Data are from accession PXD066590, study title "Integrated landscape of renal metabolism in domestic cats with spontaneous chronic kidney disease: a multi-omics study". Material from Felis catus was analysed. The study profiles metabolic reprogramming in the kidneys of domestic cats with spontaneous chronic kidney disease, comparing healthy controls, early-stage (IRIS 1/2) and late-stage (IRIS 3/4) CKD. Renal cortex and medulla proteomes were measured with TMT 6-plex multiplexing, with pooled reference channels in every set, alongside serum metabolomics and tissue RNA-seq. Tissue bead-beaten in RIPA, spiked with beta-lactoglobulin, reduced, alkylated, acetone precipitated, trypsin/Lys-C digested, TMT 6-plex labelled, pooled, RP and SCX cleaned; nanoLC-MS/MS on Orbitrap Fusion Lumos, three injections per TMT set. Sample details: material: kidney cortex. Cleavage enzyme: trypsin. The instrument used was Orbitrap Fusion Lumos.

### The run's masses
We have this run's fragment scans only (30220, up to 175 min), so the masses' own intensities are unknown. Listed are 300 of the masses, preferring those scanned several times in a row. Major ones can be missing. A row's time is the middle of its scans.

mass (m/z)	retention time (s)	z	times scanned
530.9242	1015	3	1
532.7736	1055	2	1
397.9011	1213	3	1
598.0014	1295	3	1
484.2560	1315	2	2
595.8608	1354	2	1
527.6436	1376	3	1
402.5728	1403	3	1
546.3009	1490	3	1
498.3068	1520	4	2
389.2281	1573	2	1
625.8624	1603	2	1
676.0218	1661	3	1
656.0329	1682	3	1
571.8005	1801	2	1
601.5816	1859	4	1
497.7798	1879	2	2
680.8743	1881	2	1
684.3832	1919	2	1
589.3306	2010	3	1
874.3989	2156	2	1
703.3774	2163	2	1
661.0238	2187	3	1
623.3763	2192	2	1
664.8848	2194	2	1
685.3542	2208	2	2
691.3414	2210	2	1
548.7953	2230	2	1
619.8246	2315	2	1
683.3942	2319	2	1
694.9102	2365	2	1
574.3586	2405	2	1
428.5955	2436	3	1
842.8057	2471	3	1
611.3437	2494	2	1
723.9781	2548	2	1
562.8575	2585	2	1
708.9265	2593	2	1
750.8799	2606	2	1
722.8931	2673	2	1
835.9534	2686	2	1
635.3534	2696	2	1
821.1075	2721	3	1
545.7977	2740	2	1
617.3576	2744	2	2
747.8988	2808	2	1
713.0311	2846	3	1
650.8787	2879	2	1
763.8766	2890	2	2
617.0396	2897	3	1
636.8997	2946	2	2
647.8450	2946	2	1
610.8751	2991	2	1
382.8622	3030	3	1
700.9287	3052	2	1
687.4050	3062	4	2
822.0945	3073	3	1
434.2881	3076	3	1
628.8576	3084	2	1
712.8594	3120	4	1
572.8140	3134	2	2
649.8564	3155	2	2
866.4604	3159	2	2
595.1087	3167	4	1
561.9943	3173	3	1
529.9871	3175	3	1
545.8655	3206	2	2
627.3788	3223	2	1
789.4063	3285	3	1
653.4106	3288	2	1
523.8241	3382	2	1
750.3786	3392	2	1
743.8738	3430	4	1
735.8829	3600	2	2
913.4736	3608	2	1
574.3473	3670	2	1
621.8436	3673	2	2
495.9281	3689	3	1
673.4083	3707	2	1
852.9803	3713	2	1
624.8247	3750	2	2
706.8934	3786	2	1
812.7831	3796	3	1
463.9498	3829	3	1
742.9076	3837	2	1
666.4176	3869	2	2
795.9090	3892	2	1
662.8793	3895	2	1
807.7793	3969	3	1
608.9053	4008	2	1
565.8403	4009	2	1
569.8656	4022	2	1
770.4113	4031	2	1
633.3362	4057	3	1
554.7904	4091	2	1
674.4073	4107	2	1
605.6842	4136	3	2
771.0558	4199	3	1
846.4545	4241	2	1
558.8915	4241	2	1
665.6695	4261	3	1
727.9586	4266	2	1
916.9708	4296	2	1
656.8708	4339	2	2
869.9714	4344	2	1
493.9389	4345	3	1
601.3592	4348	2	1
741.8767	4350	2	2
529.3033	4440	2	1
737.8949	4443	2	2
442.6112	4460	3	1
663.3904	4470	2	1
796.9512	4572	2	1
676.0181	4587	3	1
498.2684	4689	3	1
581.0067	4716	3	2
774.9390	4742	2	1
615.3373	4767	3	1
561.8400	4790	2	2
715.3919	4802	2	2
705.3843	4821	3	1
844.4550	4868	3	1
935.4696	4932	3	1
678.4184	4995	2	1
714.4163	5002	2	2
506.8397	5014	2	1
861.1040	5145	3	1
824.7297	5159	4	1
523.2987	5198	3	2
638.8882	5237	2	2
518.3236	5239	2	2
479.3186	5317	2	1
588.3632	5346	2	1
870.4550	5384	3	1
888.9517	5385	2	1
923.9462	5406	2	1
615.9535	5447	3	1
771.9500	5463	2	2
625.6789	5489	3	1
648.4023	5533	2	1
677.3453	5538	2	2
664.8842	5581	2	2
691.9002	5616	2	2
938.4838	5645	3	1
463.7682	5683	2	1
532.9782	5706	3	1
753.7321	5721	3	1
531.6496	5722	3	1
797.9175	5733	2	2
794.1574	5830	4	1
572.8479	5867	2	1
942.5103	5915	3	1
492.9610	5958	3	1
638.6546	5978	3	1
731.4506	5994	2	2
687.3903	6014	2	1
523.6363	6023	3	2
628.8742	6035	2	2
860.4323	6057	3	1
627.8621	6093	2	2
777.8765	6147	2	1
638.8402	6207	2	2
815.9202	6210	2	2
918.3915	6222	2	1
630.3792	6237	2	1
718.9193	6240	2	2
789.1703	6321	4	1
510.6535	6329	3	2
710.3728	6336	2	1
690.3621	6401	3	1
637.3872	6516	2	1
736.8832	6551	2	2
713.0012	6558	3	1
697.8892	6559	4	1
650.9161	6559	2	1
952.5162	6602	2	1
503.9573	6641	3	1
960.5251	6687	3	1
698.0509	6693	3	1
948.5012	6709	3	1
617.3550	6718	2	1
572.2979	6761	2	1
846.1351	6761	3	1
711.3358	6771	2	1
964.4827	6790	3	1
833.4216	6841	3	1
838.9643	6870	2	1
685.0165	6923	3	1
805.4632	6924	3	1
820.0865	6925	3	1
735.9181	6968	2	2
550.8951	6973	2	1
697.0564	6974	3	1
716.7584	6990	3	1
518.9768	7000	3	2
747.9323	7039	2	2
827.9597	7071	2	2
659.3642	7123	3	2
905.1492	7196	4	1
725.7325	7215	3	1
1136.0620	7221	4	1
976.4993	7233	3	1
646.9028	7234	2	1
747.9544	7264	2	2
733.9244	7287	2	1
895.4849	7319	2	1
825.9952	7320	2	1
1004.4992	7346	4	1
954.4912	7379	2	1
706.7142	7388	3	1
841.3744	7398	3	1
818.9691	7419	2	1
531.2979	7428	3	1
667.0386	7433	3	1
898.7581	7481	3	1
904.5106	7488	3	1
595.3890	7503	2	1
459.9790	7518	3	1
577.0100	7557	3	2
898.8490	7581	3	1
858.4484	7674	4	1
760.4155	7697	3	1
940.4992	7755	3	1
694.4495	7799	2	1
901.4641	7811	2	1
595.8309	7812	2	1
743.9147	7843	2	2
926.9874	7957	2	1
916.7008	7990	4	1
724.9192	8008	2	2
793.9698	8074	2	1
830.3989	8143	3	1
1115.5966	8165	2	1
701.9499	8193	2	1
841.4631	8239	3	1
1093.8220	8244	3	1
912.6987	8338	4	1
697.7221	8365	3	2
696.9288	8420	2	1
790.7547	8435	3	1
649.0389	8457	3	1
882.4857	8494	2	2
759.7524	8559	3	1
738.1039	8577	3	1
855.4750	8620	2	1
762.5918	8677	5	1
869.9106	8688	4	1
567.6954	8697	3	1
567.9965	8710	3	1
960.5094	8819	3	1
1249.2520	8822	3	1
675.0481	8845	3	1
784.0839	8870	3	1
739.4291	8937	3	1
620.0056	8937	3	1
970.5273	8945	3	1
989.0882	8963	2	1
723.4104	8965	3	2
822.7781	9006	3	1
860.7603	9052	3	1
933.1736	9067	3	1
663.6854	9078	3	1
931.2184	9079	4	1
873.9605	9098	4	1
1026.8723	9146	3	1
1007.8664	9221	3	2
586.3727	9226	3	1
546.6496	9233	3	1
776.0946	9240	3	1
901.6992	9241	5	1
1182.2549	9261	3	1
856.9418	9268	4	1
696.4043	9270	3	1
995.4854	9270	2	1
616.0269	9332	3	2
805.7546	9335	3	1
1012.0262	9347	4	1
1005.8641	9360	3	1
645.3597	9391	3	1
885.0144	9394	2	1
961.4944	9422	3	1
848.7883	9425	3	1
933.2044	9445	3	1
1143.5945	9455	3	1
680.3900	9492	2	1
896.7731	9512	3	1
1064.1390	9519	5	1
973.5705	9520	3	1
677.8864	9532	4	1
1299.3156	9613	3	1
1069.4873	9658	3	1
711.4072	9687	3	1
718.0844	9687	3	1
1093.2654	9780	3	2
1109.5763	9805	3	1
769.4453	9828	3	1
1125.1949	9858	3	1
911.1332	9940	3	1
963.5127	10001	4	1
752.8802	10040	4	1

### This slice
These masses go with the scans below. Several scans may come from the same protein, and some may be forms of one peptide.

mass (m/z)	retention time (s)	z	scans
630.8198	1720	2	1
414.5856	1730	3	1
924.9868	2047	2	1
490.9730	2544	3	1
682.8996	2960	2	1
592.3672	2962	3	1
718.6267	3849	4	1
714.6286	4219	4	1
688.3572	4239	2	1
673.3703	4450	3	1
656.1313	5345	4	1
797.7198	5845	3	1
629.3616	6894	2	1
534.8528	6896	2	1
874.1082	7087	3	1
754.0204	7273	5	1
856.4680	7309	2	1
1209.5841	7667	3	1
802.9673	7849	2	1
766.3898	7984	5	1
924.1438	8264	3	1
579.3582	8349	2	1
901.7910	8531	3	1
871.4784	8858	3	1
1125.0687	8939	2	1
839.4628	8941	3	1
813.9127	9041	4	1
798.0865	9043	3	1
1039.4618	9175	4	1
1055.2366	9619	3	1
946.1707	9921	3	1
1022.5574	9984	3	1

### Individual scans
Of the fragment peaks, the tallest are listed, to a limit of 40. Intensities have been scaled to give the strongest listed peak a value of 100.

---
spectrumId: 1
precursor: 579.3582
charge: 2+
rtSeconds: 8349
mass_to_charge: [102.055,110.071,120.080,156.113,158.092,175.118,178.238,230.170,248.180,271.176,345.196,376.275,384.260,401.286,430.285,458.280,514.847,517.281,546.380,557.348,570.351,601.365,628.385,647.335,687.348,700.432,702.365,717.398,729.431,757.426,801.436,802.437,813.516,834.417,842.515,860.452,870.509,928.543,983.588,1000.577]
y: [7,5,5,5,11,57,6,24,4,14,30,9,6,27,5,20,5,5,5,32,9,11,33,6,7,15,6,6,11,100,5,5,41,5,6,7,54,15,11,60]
Likeliest peptide: (tmt)-DLVAELLR (confidence 99%)
Annotated peaks:
102.055 → imm. E
158.092 → y(1)-NH3
175.118 → y(1)
230.170 → intact tag
271.176 → y(2)-NH3
345.196 → b(1)
384.260 → y(3)-NH3
401.286 → y(3)
430.285 → a(2)
458.280 → b(2)
557.348 → b(3)
570.351 → precursor-H2O++
601.365 → y(5)
628.385 → b(4)
700.432 → y(6)
729.431 → a(5)
757.426 → b(5)
813.516 → y(7)
842.515 → a(6)
870.509 → b(6)
983.588 → b(7)

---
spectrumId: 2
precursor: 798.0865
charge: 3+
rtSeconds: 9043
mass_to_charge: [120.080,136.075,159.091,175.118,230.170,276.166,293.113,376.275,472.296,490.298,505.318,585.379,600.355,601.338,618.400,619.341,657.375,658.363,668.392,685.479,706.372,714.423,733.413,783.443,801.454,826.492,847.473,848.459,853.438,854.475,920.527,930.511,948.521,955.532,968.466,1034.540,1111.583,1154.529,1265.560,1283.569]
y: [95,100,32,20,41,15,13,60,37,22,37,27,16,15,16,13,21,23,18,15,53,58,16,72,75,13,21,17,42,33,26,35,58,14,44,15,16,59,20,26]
Likeliest peptide: (tmt)-EQ(deam)IGPVTQEFWDNLEK(tmt) (confidence 98%)
Annotated peaks:
120.080 → imm. F
159.091 → imm. W
230.170 → intact tag
376.275 → y(1)
505.318 → y(2)
601.338 → b(3)
618.400 → y(3)
658.363 → b(4)
826.492 → a(6)
847.473 → y(5)
854.475 → b(6)
955.532 → b(7)

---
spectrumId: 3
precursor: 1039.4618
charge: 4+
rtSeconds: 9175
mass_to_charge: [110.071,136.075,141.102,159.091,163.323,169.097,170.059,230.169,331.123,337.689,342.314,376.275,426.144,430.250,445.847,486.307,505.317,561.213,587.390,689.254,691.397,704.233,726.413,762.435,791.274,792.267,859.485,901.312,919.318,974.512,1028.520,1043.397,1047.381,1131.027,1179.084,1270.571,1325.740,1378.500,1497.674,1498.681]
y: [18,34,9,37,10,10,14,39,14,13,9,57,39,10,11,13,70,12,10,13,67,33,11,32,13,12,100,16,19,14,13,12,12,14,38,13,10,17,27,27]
Likeliest peptide: (ac)-MDHYDSQQTNDYMQPEEDWDRDLLLDPAWEK(tmt) (confidence 90%)
Annotated peaks:
110.071 → imm. H
136.075 → imm. Y
141.102 → internal PA-CO
159.091 → imm. W
169.097 → internal PA
230.169 → intact tag
331.123 → internal DSQ
337.689 → y(3)-NH3++
376.275 → y(1)
426.144 → b(3)
430.250 → y(5)++
505.317 → y(2)
689.254 → b(11)++
691.397 → y(3)
704.233 → b(5)
762.435 → y(4)
859.485 → y(5)
901.312 → b(7)-H2O
919.318 → b(7)
974.512 → y(6)
1047.381 → b(8)

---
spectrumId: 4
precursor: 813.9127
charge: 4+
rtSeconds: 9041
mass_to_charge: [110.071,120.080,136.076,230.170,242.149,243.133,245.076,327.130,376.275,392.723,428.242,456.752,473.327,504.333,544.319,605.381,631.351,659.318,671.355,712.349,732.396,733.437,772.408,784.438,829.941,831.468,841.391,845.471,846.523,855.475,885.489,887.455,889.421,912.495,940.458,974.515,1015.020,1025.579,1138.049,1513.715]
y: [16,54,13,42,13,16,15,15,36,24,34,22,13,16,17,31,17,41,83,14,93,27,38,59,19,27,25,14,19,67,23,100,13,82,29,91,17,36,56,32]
Likeliest peptide: (tmt)-GDGAELIWDK(tmt)DDPSAMDFVTSAANLR (confidence 90%)
Annotated peaks:
120.080 → imm. F
230.170 → intact tag
544.319 → y(5)
631.351 → y(6)
659.318 → b(5)
732.396 → y(7)
772.408 → b(6)
829.941 → b(11)++
831.468 → y(8)
885.489 → b(7)
887.455 → b(12)++
1015.020 → b(15)++
1138.049 → b(17)++

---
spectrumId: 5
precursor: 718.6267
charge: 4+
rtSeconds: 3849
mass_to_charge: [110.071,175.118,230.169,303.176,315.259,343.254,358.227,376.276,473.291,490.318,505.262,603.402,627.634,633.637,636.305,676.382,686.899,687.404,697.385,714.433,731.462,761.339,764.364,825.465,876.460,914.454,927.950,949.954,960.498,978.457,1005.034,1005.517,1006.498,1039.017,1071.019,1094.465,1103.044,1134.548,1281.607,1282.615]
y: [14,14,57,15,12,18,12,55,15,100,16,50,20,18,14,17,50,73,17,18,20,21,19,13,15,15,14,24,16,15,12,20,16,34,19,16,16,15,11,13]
Likeliest peptide: (tmt)-QM(ox)MQVDEHARPQTTLEQLNK(tmt) (confidence 95%)
Annotated peaks:
110.071 → imm. H
230.169 → intact tag
358.227 → b(1)
376.276 → y(1)
473.291 → y(2)-NH3
490.318 → y(2)
505.262 → b(2)
603.402 → y(3)
633.637 → b(14)+++
636.305 → b(3)
714.433 → y(4)-NH3
731.462 → y(4)
764.364 → b(4)
914.454 → b(6)-CH4SO
949.954 → b(14)++
978.457 → b(6)
1005.034 → y(15)++
1006.498 → b(15)++
1071.019 → b(16)++

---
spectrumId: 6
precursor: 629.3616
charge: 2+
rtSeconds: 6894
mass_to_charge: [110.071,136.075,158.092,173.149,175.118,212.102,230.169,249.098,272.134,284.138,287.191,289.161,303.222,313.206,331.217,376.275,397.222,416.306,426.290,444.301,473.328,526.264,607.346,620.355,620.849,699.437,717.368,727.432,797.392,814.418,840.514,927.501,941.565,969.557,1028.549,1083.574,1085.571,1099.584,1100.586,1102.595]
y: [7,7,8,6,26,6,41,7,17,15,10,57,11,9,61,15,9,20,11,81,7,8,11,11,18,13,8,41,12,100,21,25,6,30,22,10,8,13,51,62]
Likeliest peptide: (tmt)-TIPWLENR (confidence 99%)
Annotated peaks:
158.092 → y(1)-NH3
175.118 → y(1)
230.169 → intact tag
272.134 → y(2)-NH3
284.138 → internal PW
289.161 → y(2)
303.222 → a(1)
331.217 → b(1)
397.222 → internal IPW
416.306 → a(2)
426.290 → b(2)-H2O
444.301 → b(2)
526.264 → internal PWLE
620.355 → precursor-H2O++
620.849 → precursor-NH3++
699.437 → a(4)
717.368 → y(5)
727.432 → b(4)
797.392 → y(6)-NH3
814.418 → y(6)
840.514 → b(5)
927.501 → y(7)
941.565 → a(6)
969.557 → b(6)

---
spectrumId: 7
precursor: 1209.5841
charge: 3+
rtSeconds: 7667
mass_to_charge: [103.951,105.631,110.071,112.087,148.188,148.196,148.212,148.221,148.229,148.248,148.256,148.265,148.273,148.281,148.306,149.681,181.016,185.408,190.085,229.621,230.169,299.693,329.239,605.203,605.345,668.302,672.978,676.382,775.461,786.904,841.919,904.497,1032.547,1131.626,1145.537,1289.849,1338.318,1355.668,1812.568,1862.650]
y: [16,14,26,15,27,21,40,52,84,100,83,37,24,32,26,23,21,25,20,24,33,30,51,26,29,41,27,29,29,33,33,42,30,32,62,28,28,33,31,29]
Likeliest peptide: (tmt)-VFEAVEQVSDHTQSPEEEPIPADQLQASC(cam)R with an M+1 precursor (confidence 90%)
Annotated peaks:
110.071 → imm. H
112.087 → imm. R-NH3
230.169 → intact tag
329.239 → b(1)
605.345 → b(3)
676.382 → b(4)
775.461 → b(5)
841.919 → b(13)-NH3++
904.497 → b(6)
1032.547 → b(7)
1131.626 → b(8)
1145.537 → y(10)
1355.668 → y(12)

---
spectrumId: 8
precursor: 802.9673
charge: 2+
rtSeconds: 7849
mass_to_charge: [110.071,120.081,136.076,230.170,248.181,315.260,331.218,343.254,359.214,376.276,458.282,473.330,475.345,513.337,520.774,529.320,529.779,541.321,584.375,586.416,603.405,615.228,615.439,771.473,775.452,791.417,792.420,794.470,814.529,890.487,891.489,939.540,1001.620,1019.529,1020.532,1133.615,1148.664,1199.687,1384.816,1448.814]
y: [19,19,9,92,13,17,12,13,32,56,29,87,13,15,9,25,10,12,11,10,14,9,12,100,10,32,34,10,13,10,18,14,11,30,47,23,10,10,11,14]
Likeliest peptide: (tmt)-EVAFDVEIPK(tmt) (confidence 99%)
Annotated peaks:
120.081 → imm. F
230.170 → intact tag
331.218 → a(1)
359.214 → b(1)
376.276 → y(1)
458.282 → b(2)
473.330 → y(2)
529.320 → b(3)
586.416 → y(3)
791.417 → b(5)
814.529 → y(5)
890.487 → b(6)
1019.529 → b(7)

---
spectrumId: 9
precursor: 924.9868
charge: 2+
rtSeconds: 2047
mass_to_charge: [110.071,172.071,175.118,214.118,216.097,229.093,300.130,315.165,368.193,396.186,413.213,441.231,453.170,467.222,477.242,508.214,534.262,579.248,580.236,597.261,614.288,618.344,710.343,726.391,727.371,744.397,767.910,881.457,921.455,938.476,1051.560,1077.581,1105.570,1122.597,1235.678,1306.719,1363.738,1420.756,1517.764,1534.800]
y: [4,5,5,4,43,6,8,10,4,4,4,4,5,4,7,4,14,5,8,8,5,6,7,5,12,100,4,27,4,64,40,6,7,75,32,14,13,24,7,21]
Likeliest peptide: TNVNGGAIALGHPLGGSGTR (confidence 99%)
Annotated peaks:
110.071 → imm. H
172.071 → internal NG
175.118 → y(1)
214.118 → internal NV
216.097 → b(2)
229.093 → internal NGG
300.130 → internal NGGA
315.165 → b(3)
477.242 → y(5)
534.262 → y(6)
597.261 → b(7)-NH3
614.288 → b(7)
618.344 → y(13)++
710.343 → b(8)-NH3
726.391 → y(8)-H2O
727.371 → b(8)
744.397 → y(8)
767.910 → y(17)++
881.457 → y(9)
921.455 → y(10)-NH3
938.476 → y(10)
1051.560 → y(11)
1077.581 → a(12)
1105.570 → b(12)
1122.597 → y(12)
1235.678 → y(13)
1306.719 → y(14)
1363.738 → y(15)
1420.756 → y(16)
1517.764 → y(17)-NH3
1534.800 → y(17)

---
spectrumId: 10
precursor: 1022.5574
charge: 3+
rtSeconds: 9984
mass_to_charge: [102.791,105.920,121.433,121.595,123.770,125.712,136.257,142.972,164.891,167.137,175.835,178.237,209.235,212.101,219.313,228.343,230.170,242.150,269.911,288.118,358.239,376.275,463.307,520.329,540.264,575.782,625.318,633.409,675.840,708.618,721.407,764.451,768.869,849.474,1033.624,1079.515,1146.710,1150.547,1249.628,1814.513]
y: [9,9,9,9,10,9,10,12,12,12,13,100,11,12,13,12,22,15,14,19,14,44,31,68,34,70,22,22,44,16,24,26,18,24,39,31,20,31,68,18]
Likeliest peptide: (tmt)-TNLYQDDAVTGEAAGLALGLVMLGSK(tmt) (confidence 90%)
Annotated peaks:
230.170 → intact tag
242.150 → internal AGL
288.118 → internal TGE
376.275 → y(1)
463.307 → y(2)
520.329 → y(3)
633.409 → y(4)
721.407 → b(4)
764.451 → y(5)
1033.624 → y(8)
1079.515 → b(7)
1146.710 → y(9)
1150.547 → b(8)
1249.628 → b(9)

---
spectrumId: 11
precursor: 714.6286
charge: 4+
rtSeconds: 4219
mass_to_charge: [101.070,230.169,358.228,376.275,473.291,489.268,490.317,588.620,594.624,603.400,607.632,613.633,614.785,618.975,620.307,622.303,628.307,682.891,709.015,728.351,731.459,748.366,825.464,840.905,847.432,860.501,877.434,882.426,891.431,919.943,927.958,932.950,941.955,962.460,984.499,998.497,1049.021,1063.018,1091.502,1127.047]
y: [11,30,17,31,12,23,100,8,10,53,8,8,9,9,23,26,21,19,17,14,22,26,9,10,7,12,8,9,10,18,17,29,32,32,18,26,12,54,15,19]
Relative to scan 5, this peptide measures about 15.99 Da lighter. The peaks in common include scan 5's b(1), y(1), y(2), y(3) and y(4). Shifted by that mass, divided by the ion's charge: that scan's b(2) to 489.268, b(3) to 620.307, b(4) to 748.366, b(6) to 962.460, b(14)++ to 941.955.
Likeliest peptide: (tmt)-QMMQVDEHARPQTTLEQLNK(tmt) (confidence 99%)
Annotated peaks:
101.070 → imm. Q
230.169 → intact tag
358.228 → b(1)
376.275 → y(1)
473.291 → y(2)-NH3
489.268 → b(2)
490.317 → y(2)
594.624 → b(13)+++
603.400 → y(3)
614.785 → b(8)++
620.307 → b(3)
628.307 → b(14)+++
709.015 → b(16)+++
728.351 → b(10)++
731.459 → y(4)
748.366 → b(4)
840.905 → b(12)++
847.432 → b(5)
860.501 → y(5)
882.426 → b(13)-H2O++
891.431 → b(13)++
932.950 → b(14)-H2O++
941.955 → b(14)++
962.460 → b(6)
998.497 → b(15)++
1063.018 → b(16)++
1091.502 → b(7)
1127.047 → b(17)++

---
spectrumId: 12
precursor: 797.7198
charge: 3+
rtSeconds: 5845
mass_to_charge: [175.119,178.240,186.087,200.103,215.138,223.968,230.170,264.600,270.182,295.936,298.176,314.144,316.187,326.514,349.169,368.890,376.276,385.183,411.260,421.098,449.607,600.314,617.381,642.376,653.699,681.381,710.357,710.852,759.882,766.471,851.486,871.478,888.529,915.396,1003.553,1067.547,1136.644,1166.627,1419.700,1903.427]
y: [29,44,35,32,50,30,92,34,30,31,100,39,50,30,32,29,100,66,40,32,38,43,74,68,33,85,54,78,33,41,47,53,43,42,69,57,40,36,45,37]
Likeliest peptide: NAQAIEDMVGYAQETQHEK(tmt) (confidence 99%)
Annotated peaks:
186.087 → b(2)
230.170 → intact tag
314.144 → b(3)
376.276 → y(1)
385.183 → b(4)
600.314 → y(8)++
642.376 → y(3)
710.357 → y(10)++
710.852 → y(10)++ isotope
759.882 → y(11)++
871.478 → y(5)
1419.700 → y(10)

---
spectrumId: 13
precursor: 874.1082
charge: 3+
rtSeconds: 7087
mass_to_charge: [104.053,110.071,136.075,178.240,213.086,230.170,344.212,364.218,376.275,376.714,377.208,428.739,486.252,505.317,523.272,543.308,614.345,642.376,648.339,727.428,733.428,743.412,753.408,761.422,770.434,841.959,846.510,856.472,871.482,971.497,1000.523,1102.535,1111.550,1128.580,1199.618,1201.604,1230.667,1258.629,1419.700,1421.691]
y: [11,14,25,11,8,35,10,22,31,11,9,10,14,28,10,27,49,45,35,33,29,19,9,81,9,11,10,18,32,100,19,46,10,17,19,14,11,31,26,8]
Relative to scan 12, the neutral mass is about 229.17 Da heavier. Recurring here: that scan's y(1), y(3), y(5) and y(10). Moved by the same mass: scan 12's b(3) to 543.308, b(4) to 614.345.
Likeliest peptide: (tmt)-NAQAIEDMVGYAQETQHEK(tmt) (confidence 99%)
Annotated peaks:
104.053 → imm. M
110.071 → imm. H
136.075 → imm. Y
230.170 → intact tag
344.212 → b(1)
376.275 → y(1)
376.714 → y(4)-H2O++
377.208 → y(4)-NH3++
505.317 → y(2)
543.308 → b(3)
614.345 → b(4)
642.376 → y(3)
727.428 → b(5)
753.408 → y(4)-NH3
770.434 → y(4)
856.472 → b(6)
871.482 → y(5)
971.497 → b(7)
1000.523 → y(6)
1102.535 → b(8)
1111.550 → y(7)-NH3
1128.580 → y(7)
1199.618 → y(8)
1201.604 → b(9)
1258.629 → b(10)
1419.700 → y(10)
1421.691 → b(11)

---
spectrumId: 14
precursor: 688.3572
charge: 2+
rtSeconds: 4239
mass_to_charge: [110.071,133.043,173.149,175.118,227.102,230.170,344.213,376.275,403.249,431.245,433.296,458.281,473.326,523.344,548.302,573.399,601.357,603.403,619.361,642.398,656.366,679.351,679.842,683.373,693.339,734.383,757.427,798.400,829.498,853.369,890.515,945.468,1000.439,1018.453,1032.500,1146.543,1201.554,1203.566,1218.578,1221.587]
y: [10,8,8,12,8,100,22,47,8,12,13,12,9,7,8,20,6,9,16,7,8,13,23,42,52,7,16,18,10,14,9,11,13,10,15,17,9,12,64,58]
Likeliest peptide: (tmt)-NSFDC(cam)FK(tmt) (confidence 99%)
Annotated peaks:
133.043 → imm. C(cam)
230.170 → intact tag
344.213 → b(1)
376.275 → y(1)
403.249 → a(2)
431.245 → b(2)
523.344 → y(2)
679.351 → precursor-H2O++
679.842 → precursor-NH3++
683.373 → y(3)
693.339 → b(4)
798.400 → y(4)
853.369 → b(5)
945.468 → y(5)
1000.439 → b(6)
1032.500 → y(6)

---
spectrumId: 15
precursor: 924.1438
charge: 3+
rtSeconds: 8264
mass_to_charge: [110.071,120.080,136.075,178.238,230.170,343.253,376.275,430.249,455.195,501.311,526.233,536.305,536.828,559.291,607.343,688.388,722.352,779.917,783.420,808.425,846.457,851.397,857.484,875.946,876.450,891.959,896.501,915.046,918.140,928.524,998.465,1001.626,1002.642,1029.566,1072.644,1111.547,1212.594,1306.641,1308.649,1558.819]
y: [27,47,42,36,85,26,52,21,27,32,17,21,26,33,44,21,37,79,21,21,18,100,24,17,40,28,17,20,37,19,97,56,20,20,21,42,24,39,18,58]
Likeliest peptide: (tmt)-AEEYEFLTPMEEAPK(tmt)GMLAR (confidence 90%)
Annotated peaks:
120.080 → imm. F
136.075 → imm. Y
230.170 → intact tag
430.249 → b(2)
501.311 → y(7)++
536.828 → y(8)++
559.291 → b(3)
722.352 → b(4)
779.917 → y(12)++
851.397 → b(5)
918.140 → precursor-H2O+++
998.465 → b(6)
1072.644 → y(8)
1111.547 → b(7)
1212.594 → b(8)
1558.819 → y(12)

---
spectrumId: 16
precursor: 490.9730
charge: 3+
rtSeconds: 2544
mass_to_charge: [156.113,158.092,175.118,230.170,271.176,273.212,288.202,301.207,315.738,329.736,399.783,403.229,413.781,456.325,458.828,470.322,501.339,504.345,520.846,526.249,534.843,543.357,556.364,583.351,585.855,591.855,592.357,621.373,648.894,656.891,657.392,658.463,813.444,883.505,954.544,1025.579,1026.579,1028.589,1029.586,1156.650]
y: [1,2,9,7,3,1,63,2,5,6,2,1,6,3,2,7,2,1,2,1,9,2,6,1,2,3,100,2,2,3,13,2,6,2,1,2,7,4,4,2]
Likeliest peptide: (tmt)-AK(tmt)PALEDLR (confidence 99%)
Annotated peaks:
158.092 → y(1)-NH3
175.118 → y(1)
230.170 → intact tag
271.176 → y(2)-NH3
273.212 → a(1)
288.202 → y(2)
301.207 → b(1)
329.736 → b(2)++
403.229 → y(3)
413.781 → b(4)++
470.322 → b(5)++
526.249 → internal PALED
534.843 → b(6)++
583.351 → b(7)-H2O++
585.855 → y(8)++
592.357 → b(7)++
648.894 → b(8)++
658.463 → b(2)
813.444 → y(7)

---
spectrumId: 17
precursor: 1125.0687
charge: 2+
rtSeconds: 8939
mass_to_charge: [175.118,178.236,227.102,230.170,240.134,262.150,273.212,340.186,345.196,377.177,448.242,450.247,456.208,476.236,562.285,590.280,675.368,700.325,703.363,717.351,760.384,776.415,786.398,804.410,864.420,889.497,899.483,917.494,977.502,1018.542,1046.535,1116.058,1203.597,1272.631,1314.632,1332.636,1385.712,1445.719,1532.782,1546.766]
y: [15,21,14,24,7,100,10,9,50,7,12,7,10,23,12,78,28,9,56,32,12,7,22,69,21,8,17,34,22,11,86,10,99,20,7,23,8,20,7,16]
Likeliest peptide: (tmt)-DMNLTLEPEIFPAATDSR (confidence 99%)
Annotated peaks:
175.118 → y(1)
227.102 → internal EP
230.170 → intact tag
240.134 → internal PAA
262.150 → y(2)
340.186 → internal LEP
345.196 → b(1)
377.177 → y(3)
448.242 → a(2)
456.208 → internal PAATD
476.236 → b(2)
562.285 → a(3)
590.280 → b(3)
675.368 → a(4)
700.325 → y(7)-NH3
703.363 → b(4)
717.351 → y(7)
776.415 → a(5)
786.398 → b(5)-H2O
804.410 → b(5)
864.420 → y(8)
889.497 → a(6)
899.483 → b(6)-H2O
917.494 → b(6)
977.502 → y(9)
1018.542 → a(7)
1046.535 → b(7)
1116.058 → precursor-H2O++
1203.597 → y(11)
1272.631 → b(9)
1314.632 → y(12)-H2O
1332.636 → y(12)
1385.712 → b(10)
1445.719 → y(13)
1532.782 → b(11)
1546.766 → y(14)

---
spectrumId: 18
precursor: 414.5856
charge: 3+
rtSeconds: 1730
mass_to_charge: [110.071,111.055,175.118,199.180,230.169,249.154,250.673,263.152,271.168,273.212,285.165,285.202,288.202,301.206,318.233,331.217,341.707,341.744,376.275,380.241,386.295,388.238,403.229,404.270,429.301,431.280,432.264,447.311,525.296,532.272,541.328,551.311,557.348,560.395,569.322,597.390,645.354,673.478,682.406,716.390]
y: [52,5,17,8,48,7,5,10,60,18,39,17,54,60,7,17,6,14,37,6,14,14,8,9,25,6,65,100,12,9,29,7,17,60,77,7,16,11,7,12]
Relative to scan 16, this peptide measures about 229.16 Da lighter. Recurring here: that scan's y(1), y(2) and y(3). Moved by the same mass: that scan's b(2) to 429.301.
Likeliest peptide: AK(tmt)PALEDLR (confidence 90%)
Annotated peaks:
175.118 → y(1)
230.169 → intact tag
288.202 → y(2)
403.229 → y(3)
429.301 → b(2)
532.272 → y(4)
597.390 → b(4)
645.354 → y(5)
716.390 → y(6)

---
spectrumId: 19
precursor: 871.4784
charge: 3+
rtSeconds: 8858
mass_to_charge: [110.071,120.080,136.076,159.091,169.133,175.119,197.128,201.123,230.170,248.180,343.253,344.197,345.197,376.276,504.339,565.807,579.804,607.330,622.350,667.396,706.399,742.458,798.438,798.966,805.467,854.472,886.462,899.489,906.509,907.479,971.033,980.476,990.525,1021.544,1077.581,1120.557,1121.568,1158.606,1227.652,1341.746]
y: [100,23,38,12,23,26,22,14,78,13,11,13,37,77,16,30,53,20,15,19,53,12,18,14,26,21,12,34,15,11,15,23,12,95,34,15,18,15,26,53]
Likeliest peptide: (tmt)-DVYVVTDHIPVFVTMYQK(tmt) (confidence 99%)
Annotated peaks:
110.071 → imm. H
120.080 → imm. F
136.076 → imm. Y
169.133 → internal PV-CO
197.128 → internal PV
201.123 → internal VT
230.170 → intact tag
344.197 → internal PVF
345.197 → b(1)
376.276 → y(1)
504.339 → y(2)
579.804 → b(8)++
607.330 → b(3)
667.396 → y(3)
706.399 → b(4)
798.438 → y(4)
805.467 → b(5)
899.489 → y(5)
906.509 → b(6)
1021.544 → b(7)
1158.606 → b(8)
1341.746 → y(9)

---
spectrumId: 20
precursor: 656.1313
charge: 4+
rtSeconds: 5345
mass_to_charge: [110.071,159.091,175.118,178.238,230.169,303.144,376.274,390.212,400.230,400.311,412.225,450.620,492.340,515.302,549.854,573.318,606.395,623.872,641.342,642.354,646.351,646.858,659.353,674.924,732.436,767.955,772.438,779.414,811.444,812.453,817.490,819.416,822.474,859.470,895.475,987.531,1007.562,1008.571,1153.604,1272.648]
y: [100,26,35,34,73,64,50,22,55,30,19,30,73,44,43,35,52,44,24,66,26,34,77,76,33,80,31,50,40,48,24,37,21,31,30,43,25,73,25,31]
Likeliest peptide: (tmt)-QEATLSQVADHLDHIK(tmt)K(tmt) with an M+1 precursor (confidence 99%)
Annotated peaks:
110.071 → imm. H
230.169 → intact tag
376.274 → y(1)
492.340 → y(4)++
549.854 → y(5)++
606.395 → y(6)++
641.342 → b(4)-H2O
659.353 → b(4)
674.924 → y(7)++
732.436 → y(8)++
767.955 → y(9)++
772.438 → b(5)
817.490 → y(10)++
819.416 → b(13)++
859.470 → b(6)
987.531 → b(7)
1272.648 → b(10)

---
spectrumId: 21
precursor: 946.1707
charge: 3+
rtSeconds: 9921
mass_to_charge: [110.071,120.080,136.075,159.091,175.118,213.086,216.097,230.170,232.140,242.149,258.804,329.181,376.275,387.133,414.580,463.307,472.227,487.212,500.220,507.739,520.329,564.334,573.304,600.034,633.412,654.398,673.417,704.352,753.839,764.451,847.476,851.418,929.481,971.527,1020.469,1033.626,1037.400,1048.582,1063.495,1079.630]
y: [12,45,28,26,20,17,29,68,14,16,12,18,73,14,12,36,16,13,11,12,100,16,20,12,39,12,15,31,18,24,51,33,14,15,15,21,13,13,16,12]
Against scan 10, this peptide measures about 229.16 Da lighter. Recurring here: scan 10's y(1), y(2), y(3), y(4), y(5) and y(8). Shifted by that mass: scan 10's b(9) to 1020.469.
Likeliest peptide: TNLYQDDAVTGEAAGLALGLVMLGSK(tmt) (confidence 90%)
Annotated peaks:
136.075 → imm. Y
216.097 → b(2)
230.170 → intact tag
242.149 → internal AGL
329.181 → b(3)
376.275 → y(1)
463.307 → y(2)
520.329 → y(3)
633.412 → y(4)
764.451 → y(5)
1020.469 → b(9)
1033.626 → y(8)

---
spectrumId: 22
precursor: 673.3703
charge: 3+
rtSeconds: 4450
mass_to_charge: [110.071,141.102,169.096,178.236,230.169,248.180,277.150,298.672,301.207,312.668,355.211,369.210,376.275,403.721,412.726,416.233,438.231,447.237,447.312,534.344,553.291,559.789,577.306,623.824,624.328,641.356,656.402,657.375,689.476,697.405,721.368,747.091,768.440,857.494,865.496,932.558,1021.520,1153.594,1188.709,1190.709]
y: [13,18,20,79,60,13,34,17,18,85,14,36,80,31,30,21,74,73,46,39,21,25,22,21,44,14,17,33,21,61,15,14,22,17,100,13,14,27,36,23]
Likeliest peptide: (tmt)-ADHALSSLEPAYSAK(tmt) (confidence 99%)
Annotated peaks:
110.071 → imm. H
141.102 → internal PA-CO
169.096 → internal PA
230.169 → intact tag
277.150 → b(3)++
301.207 → b(1)
312.668 → b(4)++
369.210 → b(5)++
376.275 → y(1)
403.721 → b(6)-H2O++
412.726 → b(6)++
416.233 → b(2)
447.237 → b(7)-H2O++
447.312 → y(2)
534.344 → y(3)
553.291 → b(3)
577.306 → b(9)++
624.328 → b(4)
697.405 → y(4)
768.440 → y(5)
865.496 → y(6)
1153.594 → b(9)

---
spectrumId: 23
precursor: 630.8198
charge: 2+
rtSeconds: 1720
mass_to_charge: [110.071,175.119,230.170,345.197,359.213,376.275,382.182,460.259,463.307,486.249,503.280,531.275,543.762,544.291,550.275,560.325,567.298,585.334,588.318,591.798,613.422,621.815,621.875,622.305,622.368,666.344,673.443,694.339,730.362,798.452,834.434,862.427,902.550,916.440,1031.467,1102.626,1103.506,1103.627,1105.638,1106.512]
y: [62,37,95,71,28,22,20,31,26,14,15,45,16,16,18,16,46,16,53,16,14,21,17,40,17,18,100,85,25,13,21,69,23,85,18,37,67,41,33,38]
Likeliest peptide: (tmt)-DWYPAHSR (confidence 99%)
Annotated peaks:
110.071 → imm. H
175.119 → y(1)
230.170 → intact tag
345.197 → b(1)
382.182 → y(3)-NH3
503.280 → a(2)
531.275 → b(2)
543.762 → b(7)++
550.275 → y(5)-NH3
567.298 → y(5)
621.815 → precursor-H2O++
622.305 → precursor-NH3++
666.344 → a(3)
694.339 → b(3)
730.362 → y(6)
834.434 → a(5)
862.427 → b(5)
916.440 → y(7)

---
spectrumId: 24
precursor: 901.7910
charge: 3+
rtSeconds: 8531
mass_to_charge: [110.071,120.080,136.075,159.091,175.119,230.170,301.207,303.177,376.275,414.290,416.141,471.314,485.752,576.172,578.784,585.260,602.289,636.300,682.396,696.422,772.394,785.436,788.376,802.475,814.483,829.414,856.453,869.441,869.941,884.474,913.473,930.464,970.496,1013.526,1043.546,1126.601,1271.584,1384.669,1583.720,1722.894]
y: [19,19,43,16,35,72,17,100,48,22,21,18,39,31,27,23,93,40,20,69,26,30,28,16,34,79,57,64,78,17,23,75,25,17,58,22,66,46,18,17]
Likeliest peptide: (tmt)-ALGPQC(cam)GGGEDLYILTGAVPSDQR (confidence 99%)
Annotated peaks:
136.075 → imm. Y
175.119 → y(1)
230.170 → intact tag
301.207 → b(1)
303.177 → y(2)
414.290 → b(2)
471.314 → b(3)
585.260 → y(5)-NH3
602.289 → y(5)
696.422 → b(5)
772.394 → y(7)
829.414 → y(8)
856.453 → b(6)
913.473 → b(7)
930.464 → y(9)
970.496 → b(8)
1043.546 → y(10)
1271.584 → b(11)
1384.669 → b(12)

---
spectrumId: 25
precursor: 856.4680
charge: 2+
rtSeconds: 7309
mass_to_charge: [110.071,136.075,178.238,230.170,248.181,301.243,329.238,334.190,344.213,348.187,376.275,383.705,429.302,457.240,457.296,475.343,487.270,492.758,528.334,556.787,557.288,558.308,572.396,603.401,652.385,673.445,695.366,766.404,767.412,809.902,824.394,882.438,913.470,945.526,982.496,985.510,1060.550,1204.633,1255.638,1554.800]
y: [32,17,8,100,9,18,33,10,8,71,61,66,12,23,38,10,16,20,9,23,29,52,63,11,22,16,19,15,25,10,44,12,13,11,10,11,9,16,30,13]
Likeliest peptide: (tmt)-VQPYLDDFQ(deam)K(tmt) (confidence 98%)
Annotated peaks:
136.075 → imm. Y
230.170 → intact tag
301.243 → a(1)
329.238 → b(1)
376.275 → y(1)
429.302 → a(2)
457.296 → b(2)
652.385 → y(3)
767.412 → y(4)
882.438 → y(5)
945.526 → b(6)
1060.550 → b(7)
1255.638 → y(8)

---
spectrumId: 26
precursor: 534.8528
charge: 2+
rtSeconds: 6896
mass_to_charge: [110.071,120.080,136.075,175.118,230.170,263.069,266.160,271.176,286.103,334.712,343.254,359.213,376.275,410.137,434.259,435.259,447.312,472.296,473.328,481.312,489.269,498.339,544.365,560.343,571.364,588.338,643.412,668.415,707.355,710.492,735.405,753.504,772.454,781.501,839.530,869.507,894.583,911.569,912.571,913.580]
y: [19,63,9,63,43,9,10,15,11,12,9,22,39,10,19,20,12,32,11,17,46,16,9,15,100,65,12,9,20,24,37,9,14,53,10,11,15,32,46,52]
Likeliest peptide: (tmt)-ELVPLLR (confidence 98%)
Annotated peaks:
175.118 → y(1)
230.170 → intact tag
271.176 → y(2)-NH3
359.213 → b(1)
472.296 → b(2)
481.312 → y(4)-NH3
498.339 → y(4)
571.364 → b(3)
668.415 → b(4)
710.492 → y(6)
753.504 → a(5)
781.501 → b(5)
894.583 → b(6)

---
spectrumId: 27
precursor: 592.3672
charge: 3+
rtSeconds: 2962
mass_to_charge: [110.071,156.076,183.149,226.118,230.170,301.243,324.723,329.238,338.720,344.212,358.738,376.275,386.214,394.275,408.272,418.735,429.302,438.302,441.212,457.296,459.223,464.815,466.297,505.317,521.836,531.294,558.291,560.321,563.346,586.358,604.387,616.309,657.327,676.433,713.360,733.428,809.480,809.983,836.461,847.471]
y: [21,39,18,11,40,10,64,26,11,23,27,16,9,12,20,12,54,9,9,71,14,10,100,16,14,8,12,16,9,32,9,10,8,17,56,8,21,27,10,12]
Likeliest peptide: (tmt)-K(tmt)EVINEVEK(tmt) (confidence 99%)
Annotated peaks:
230.170 → intact tag
358.738 → b(2)++
376.275 → y(1)
408.272 → b(3)++
464.815 → b(4)++
505.317 → y(2)
521.836 → b(5)++
586.358 → b(6)++
604.387 → y(3)
733.428 → y(4)
847.471 → y(5)

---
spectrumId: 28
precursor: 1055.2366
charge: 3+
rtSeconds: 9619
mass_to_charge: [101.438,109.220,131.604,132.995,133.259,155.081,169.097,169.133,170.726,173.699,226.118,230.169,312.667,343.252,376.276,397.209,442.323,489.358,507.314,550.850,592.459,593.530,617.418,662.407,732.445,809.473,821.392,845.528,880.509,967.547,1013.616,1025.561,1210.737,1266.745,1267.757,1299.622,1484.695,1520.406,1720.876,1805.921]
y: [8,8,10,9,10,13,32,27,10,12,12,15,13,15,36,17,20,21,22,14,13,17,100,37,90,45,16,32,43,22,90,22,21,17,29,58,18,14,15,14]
Likeliest peptide: (tmt)-IVGYFASGC(cam)DPSIMGIGPVPAIN(deam)GALK(tmt) (confidence 99%)
Annotated peaks:
155.081 → internal GP
169.097 → internal PA
230.169 → intact tag
343.252 → b(1)
376.276 → y(1)
397.209 → internal PAIN(deam)
442.323 → b(2)
489.358 → y(2)
507.314 → y(8)++
617.418 → y(4)
662.407 → b(4)
732.445 → y(5)
809.473 → b(5)
845.528 → y(6)
880.509 → b(6)
967.547 → b(7)
1013.616 → y(8)
1299.622 → b(10)

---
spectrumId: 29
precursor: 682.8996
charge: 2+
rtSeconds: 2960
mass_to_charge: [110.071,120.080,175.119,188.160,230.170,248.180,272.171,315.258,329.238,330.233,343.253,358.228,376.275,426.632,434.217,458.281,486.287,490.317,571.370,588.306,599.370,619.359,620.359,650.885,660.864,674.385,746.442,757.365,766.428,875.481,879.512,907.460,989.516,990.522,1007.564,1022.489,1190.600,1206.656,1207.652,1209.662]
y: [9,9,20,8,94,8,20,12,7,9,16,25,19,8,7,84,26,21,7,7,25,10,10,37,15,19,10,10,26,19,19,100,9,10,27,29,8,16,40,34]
Likeliest peptide: (tmt)-QQIFENK(tmt) (confidence 99%)
Annotated peaks:
120.080 → imm. F
230.170 → intact tag
330.233 → a(1)
358.228 → b(1)
376.275 → y(1)
486.287 → b(2)
490.317 → y(2)
571.370 → a(3)
599.370 → b(3)
619.359 → y(3)
674.385 → precursor-NH3++
746.442 → b(4)
766.428 → y(4)
875.481 → b(5)
879.512 → y(5)
989.516 → b(6)
990.522 → b(6) isotope
1007.564 → y(6)

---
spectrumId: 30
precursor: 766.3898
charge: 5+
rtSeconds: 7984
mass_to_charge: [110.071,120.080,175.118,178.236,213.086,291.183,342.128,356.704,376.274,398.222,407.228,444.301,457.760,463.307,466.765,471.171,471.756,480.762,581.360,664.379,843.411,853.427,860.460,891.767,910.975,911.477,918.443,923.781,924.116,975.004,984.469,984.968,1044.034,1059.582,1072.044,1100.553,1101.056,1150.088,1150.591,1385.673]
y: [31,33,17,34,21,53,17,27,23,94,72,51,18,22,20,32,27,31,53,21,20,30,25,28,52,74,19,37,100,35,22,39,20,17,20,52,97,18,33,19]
Likeliest peptide: (tmt)-TIHMTFVPDEEVGGHQGMELFVQRPEFQALR (confidence 90%)
Annotated peaks:
110.071 → imm. H
120.080 → imm. F
175.118 → y(1)
213.086 → internal PD
291.183 → b(3)++
342.128 → internal PDE
356.704 → b(4)++
398.222 → b(5)-H2O++
407.228 → b(5)++
444.301 → b(2)
471.171 → internal PDEE
471.756 → b(6)-H2O++
480.762 → b(6)++
581.360 → b(3)
860.460 → y(7)
910.975 → y(15)++
911.477 → y(15)++ isotope
923.781 → y(24)+++
924.116 → y(24)+++ isotope
975.004 → y(16)++
1059.582 → b(7)
1072.044 → y(18)++
1100.553 → y(19)++
1101.056 → y(19)++ isotope
1150.088 → y(20)++
1150.591 → y(20)++ isotope

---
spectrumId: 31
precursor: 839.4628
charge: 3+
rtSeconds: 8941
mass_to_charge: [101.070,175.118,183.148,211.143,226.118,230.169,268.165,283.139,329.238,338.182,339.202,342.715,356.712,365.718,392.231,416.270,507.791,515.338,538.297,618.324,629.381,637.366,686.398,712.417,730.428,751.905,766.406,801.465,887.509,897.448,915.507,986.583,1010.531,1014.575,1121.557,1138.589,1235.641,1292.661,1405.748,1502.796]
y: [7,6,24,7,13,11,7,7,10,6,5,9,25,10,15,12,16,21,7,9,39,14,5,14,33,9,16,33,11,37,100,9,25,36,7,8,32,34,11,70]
Likeliest peptide: (tmt)-VSVNTANVPLGPQLMEVTVYR (confidence 99%)
Annotated peaks:
101.070 → imm. Q
175.118 → y(1)
183.148 → internal PL-CO
211.143 → internal PL
226.118 → internal PQ
230.169 → intact tag
268.165 → internal PLG
283.139 → internal GPQ
329.238 → b(1)
338.182 → y(2)
339.202 → internal PQL
416.270 → b(2)
515.338 → b(3)
538.297 → y(4)
618.324 → y(10)++
629.381 → b(4)
637.366 → y(5)
712.417 → b(5)-H2O
730.428 → b(5)
751.905 → y(13)++
766.406 → y(6)
801.465 → b(6)
887.509 → a(7)
897.448 → y(7)
915.507 → b(7)
986.583 → a(8)
1010.531 → y(8)
1014.575 → b(8)
1121.557 → y(9)-NH3
1138.589 → y(9)
1235.641 → y(10)
1292.661 → y(11)
1405.748 → y(12)
1502.796 → y(13)

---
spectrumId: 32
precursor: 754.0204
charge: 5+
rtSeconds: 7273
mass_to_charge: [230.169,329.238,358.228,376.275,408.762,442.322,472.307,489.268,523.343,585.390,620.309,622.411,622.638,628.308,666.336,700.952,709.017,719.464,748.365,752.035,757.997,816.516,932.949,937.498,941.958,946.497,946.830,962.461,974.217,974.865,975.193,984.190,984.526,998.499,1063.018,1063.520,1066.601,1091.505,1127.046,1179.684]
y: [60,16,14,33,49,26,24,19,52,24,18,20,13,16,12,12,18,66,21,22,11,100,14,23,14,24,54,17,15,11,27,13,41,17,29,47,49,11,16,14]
Relative to scan 11, the neutral mass is about 910.58 Da heavier. Shared peaks include scan 11's b(7), b(14)++, b(14)+++, b(15)++, b(16)++, b(16)+++, b(17)++ and y(1).
Likeliest peptide: (tmt)-QMMQVDEHARPQTTLEQLNK(tmt)LPPVFK(tmt) (confidence 99%)
Annotated peaks:
230.169 → intact tag
358.228 → b(1)
376.275 → y(1)
408.762 → y(5)++
472.307 → internal NK(tmt)
489.268 → b(2)
523.343 → y(2)
585.390 → internal LNK(tmt)
620.309 → b(3)
622.411 → y(3)
628.308 → b(14)+++
700.952 → y(8)++
709.017 → b(16)+++
719.464 → y(4)
748.365 → b(4)
816.516 → y(5)
932.949 → b(14)-H2O++
941.958 → b(14)++
946.497 → b(20)+++
946.830 → b(20)+++ isotope
962.461 → b(6)
984.190 → b(21)+++
984.526 → b(21)+++ isotope
998.499 → b(15)++
1063.018 → b(16)++
1063.520 → b(16)++ isotope
1091.505 → b(7)
1127.046 → b(17)++

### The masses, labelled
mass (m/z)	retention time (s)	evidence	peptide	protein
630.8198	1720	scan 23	(tmt)-DWYPAHSR	HSPB1
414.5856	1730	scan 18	AK(tmt)PALEDLR	APOA1
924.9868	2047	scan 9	TNVNGGAIALGHPLGGSGTR	ACAA2
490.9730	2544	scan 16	(tmt)-AK(tmt)PALEDLR	APOA1
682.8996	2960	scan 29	(tmt)-QQIFENK(tmt)	SLK
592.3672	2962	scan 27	(tmt)-K(tmt)EVINEVEK(tmt)	SLK
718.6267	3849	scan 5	(tmt)-QM(ox)MQVDEHARPQTTLEQLNK(tmt)	ACAA2
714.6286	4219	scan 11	(tmt)-QMMQVDEHARPQTTLEQLNK(tmt)	ACAA2
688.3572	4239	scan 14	(tmt)-NSFDC(cam)FK(tmt)	SLC25A13
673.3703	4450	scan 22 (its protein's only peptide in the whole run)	(tmt)-ADHALSSLEPAYSAK(tmt)	BROX (rests on one peptide)
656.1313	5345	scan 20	(tmt)-QEATLSQVADHLDHIK(tmt)K(tmt) with an M+1 precursor	DPEP1
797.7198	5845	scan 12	NAQAIEDMVGYAQETQHEK(tmt)	PSMD1
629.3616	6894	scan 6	(tmt)-TIPWLENR	ACTN1
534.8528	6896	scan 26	(tmt)-ELVPLLR	NAGLU
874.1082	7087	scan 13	(tmt)-NAQAIEDMVGYAQETQHEK(tmt)	PSMD1
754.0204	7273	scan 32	(tmt)-QMMQVDEHARPQTTLEQLNK(tmt)LPPVFK(tmt)	ACAA2
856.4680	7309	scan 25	(tmt)-VQPYLDDFQ(deam)K(tmt)	APOA1
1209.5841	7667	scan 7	(tmt)-VFEAVEQVSDHTQSPEEEPIPADQLQASC(cam)R with an M+1 precursor	DPEP1
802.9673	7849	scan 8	(tmt)-EVAFDVEIPK(tmt)	ITIH1
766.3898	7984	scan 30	(tmt)-TIHMTFVPDEEVGGHQGMELFVQRPEFQALR	GFUS
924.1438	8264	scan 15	(tmt)-AEEYEFLTPMEEAPK(tmt)GMLAR	ARHGDIA
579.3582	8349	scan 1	(tmt)-DLVAELLR	DPEP1
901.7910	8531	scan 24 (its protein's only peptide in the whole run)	(tmt)-ALGPQC(cam)GGGEDLYILTGAVPSDQR	ENDOD1 (rests on one peptide)
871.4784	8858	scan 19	(tmt)-DVYVVTDHIPVFVTMYQK(tmt)	GPNMB
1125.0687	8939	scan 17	(tmt)-DMNLTLEPEIFPAATDSR	GFUS
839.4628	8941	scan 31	(tmt)-VSVNTANVPLGPQLMEVTVYR	GPNMB
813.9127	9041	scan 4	(tmt)-GDGAELIWDK(tmt)DDPSAMDFVTSAANLR	UBA2
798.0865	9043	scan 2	(tmt)-EQ(deam)IGPVTQEFWDNLEK(tmt)	APOA1
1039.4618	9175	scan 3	(ac)-MDHYDSQQTNDYMQPEEDWDRDLLLDPAWEK(tmt)	ACTN1
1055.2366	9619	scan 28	(tmt)-IVGYFASGC(cam)DPSIMGIGPVPAIN(deam)GALK(tmt)	ACAA2
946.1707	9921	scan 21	TNLYQDDAVTGEAAGLALGLVMLGSK(tmt)	PSMD1
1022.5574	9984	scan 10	(tmt)-TNLYQDDAVTGEAAGLALGLVMLGSK(tmt)	PSMD1

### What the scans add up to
- Scans 1, 7 and 20: 3 peptides of Dipeptidase (DPEP1, A0ABI7VQ74). These scans cover residues 331-347, 378-385 and 404-433 of its 465 residues.
- Scans 2, 16, 18 and 25: 3 peptides of Apolipoprotein A-I (APOA1, A0ABI7YH13). These scans cover residues 135-150, 170-179 and 280-288 of its 316 residues.
- Scans 3 and 6: 2 peptides of Actinin alpha 1 (ACTN1, A0ABI8ADT8). These scans cover residues 1-31 and 302-309 of its 923 residues.
- Scans 5, 9, 11, 28 and 32: 4 peptides of Acetyl-CoA acyltransferase 2 (ACAA2, A0ABI7Y556). These scans cover residues 215-240, 279-305 and 341-360 of its 397 residues.
- Scans 10, 12, 13 and 21: 2 peptides of 26S proteasome non-ATPase regulatory subunit 1 (PSMD1, A0ABI7YI52). These scans cover residues 499-543 of its 966 residues.
- Scans 17 and 30: 2 peptides of N-acyl-aliphatic-L-amino acid amidohydrolase (GFUS, A0ABI8A0W7). These scans cover residues 188-218 and 383-400 of its 458 residues.
- Scans 19 and 31: 2 peptides of PKD domain-containing protein (GPNMB, A0ABI7XZD3). These scans cover residues 192-212 and 226-243 of its 568 residues.
- Scans 27 and 29: 2 peptides of non-specific serine/threonine protein kinase (SLK, A0ABI7VZE5). These scans cover residues 478-484 and 933-941 of its 1241 residues.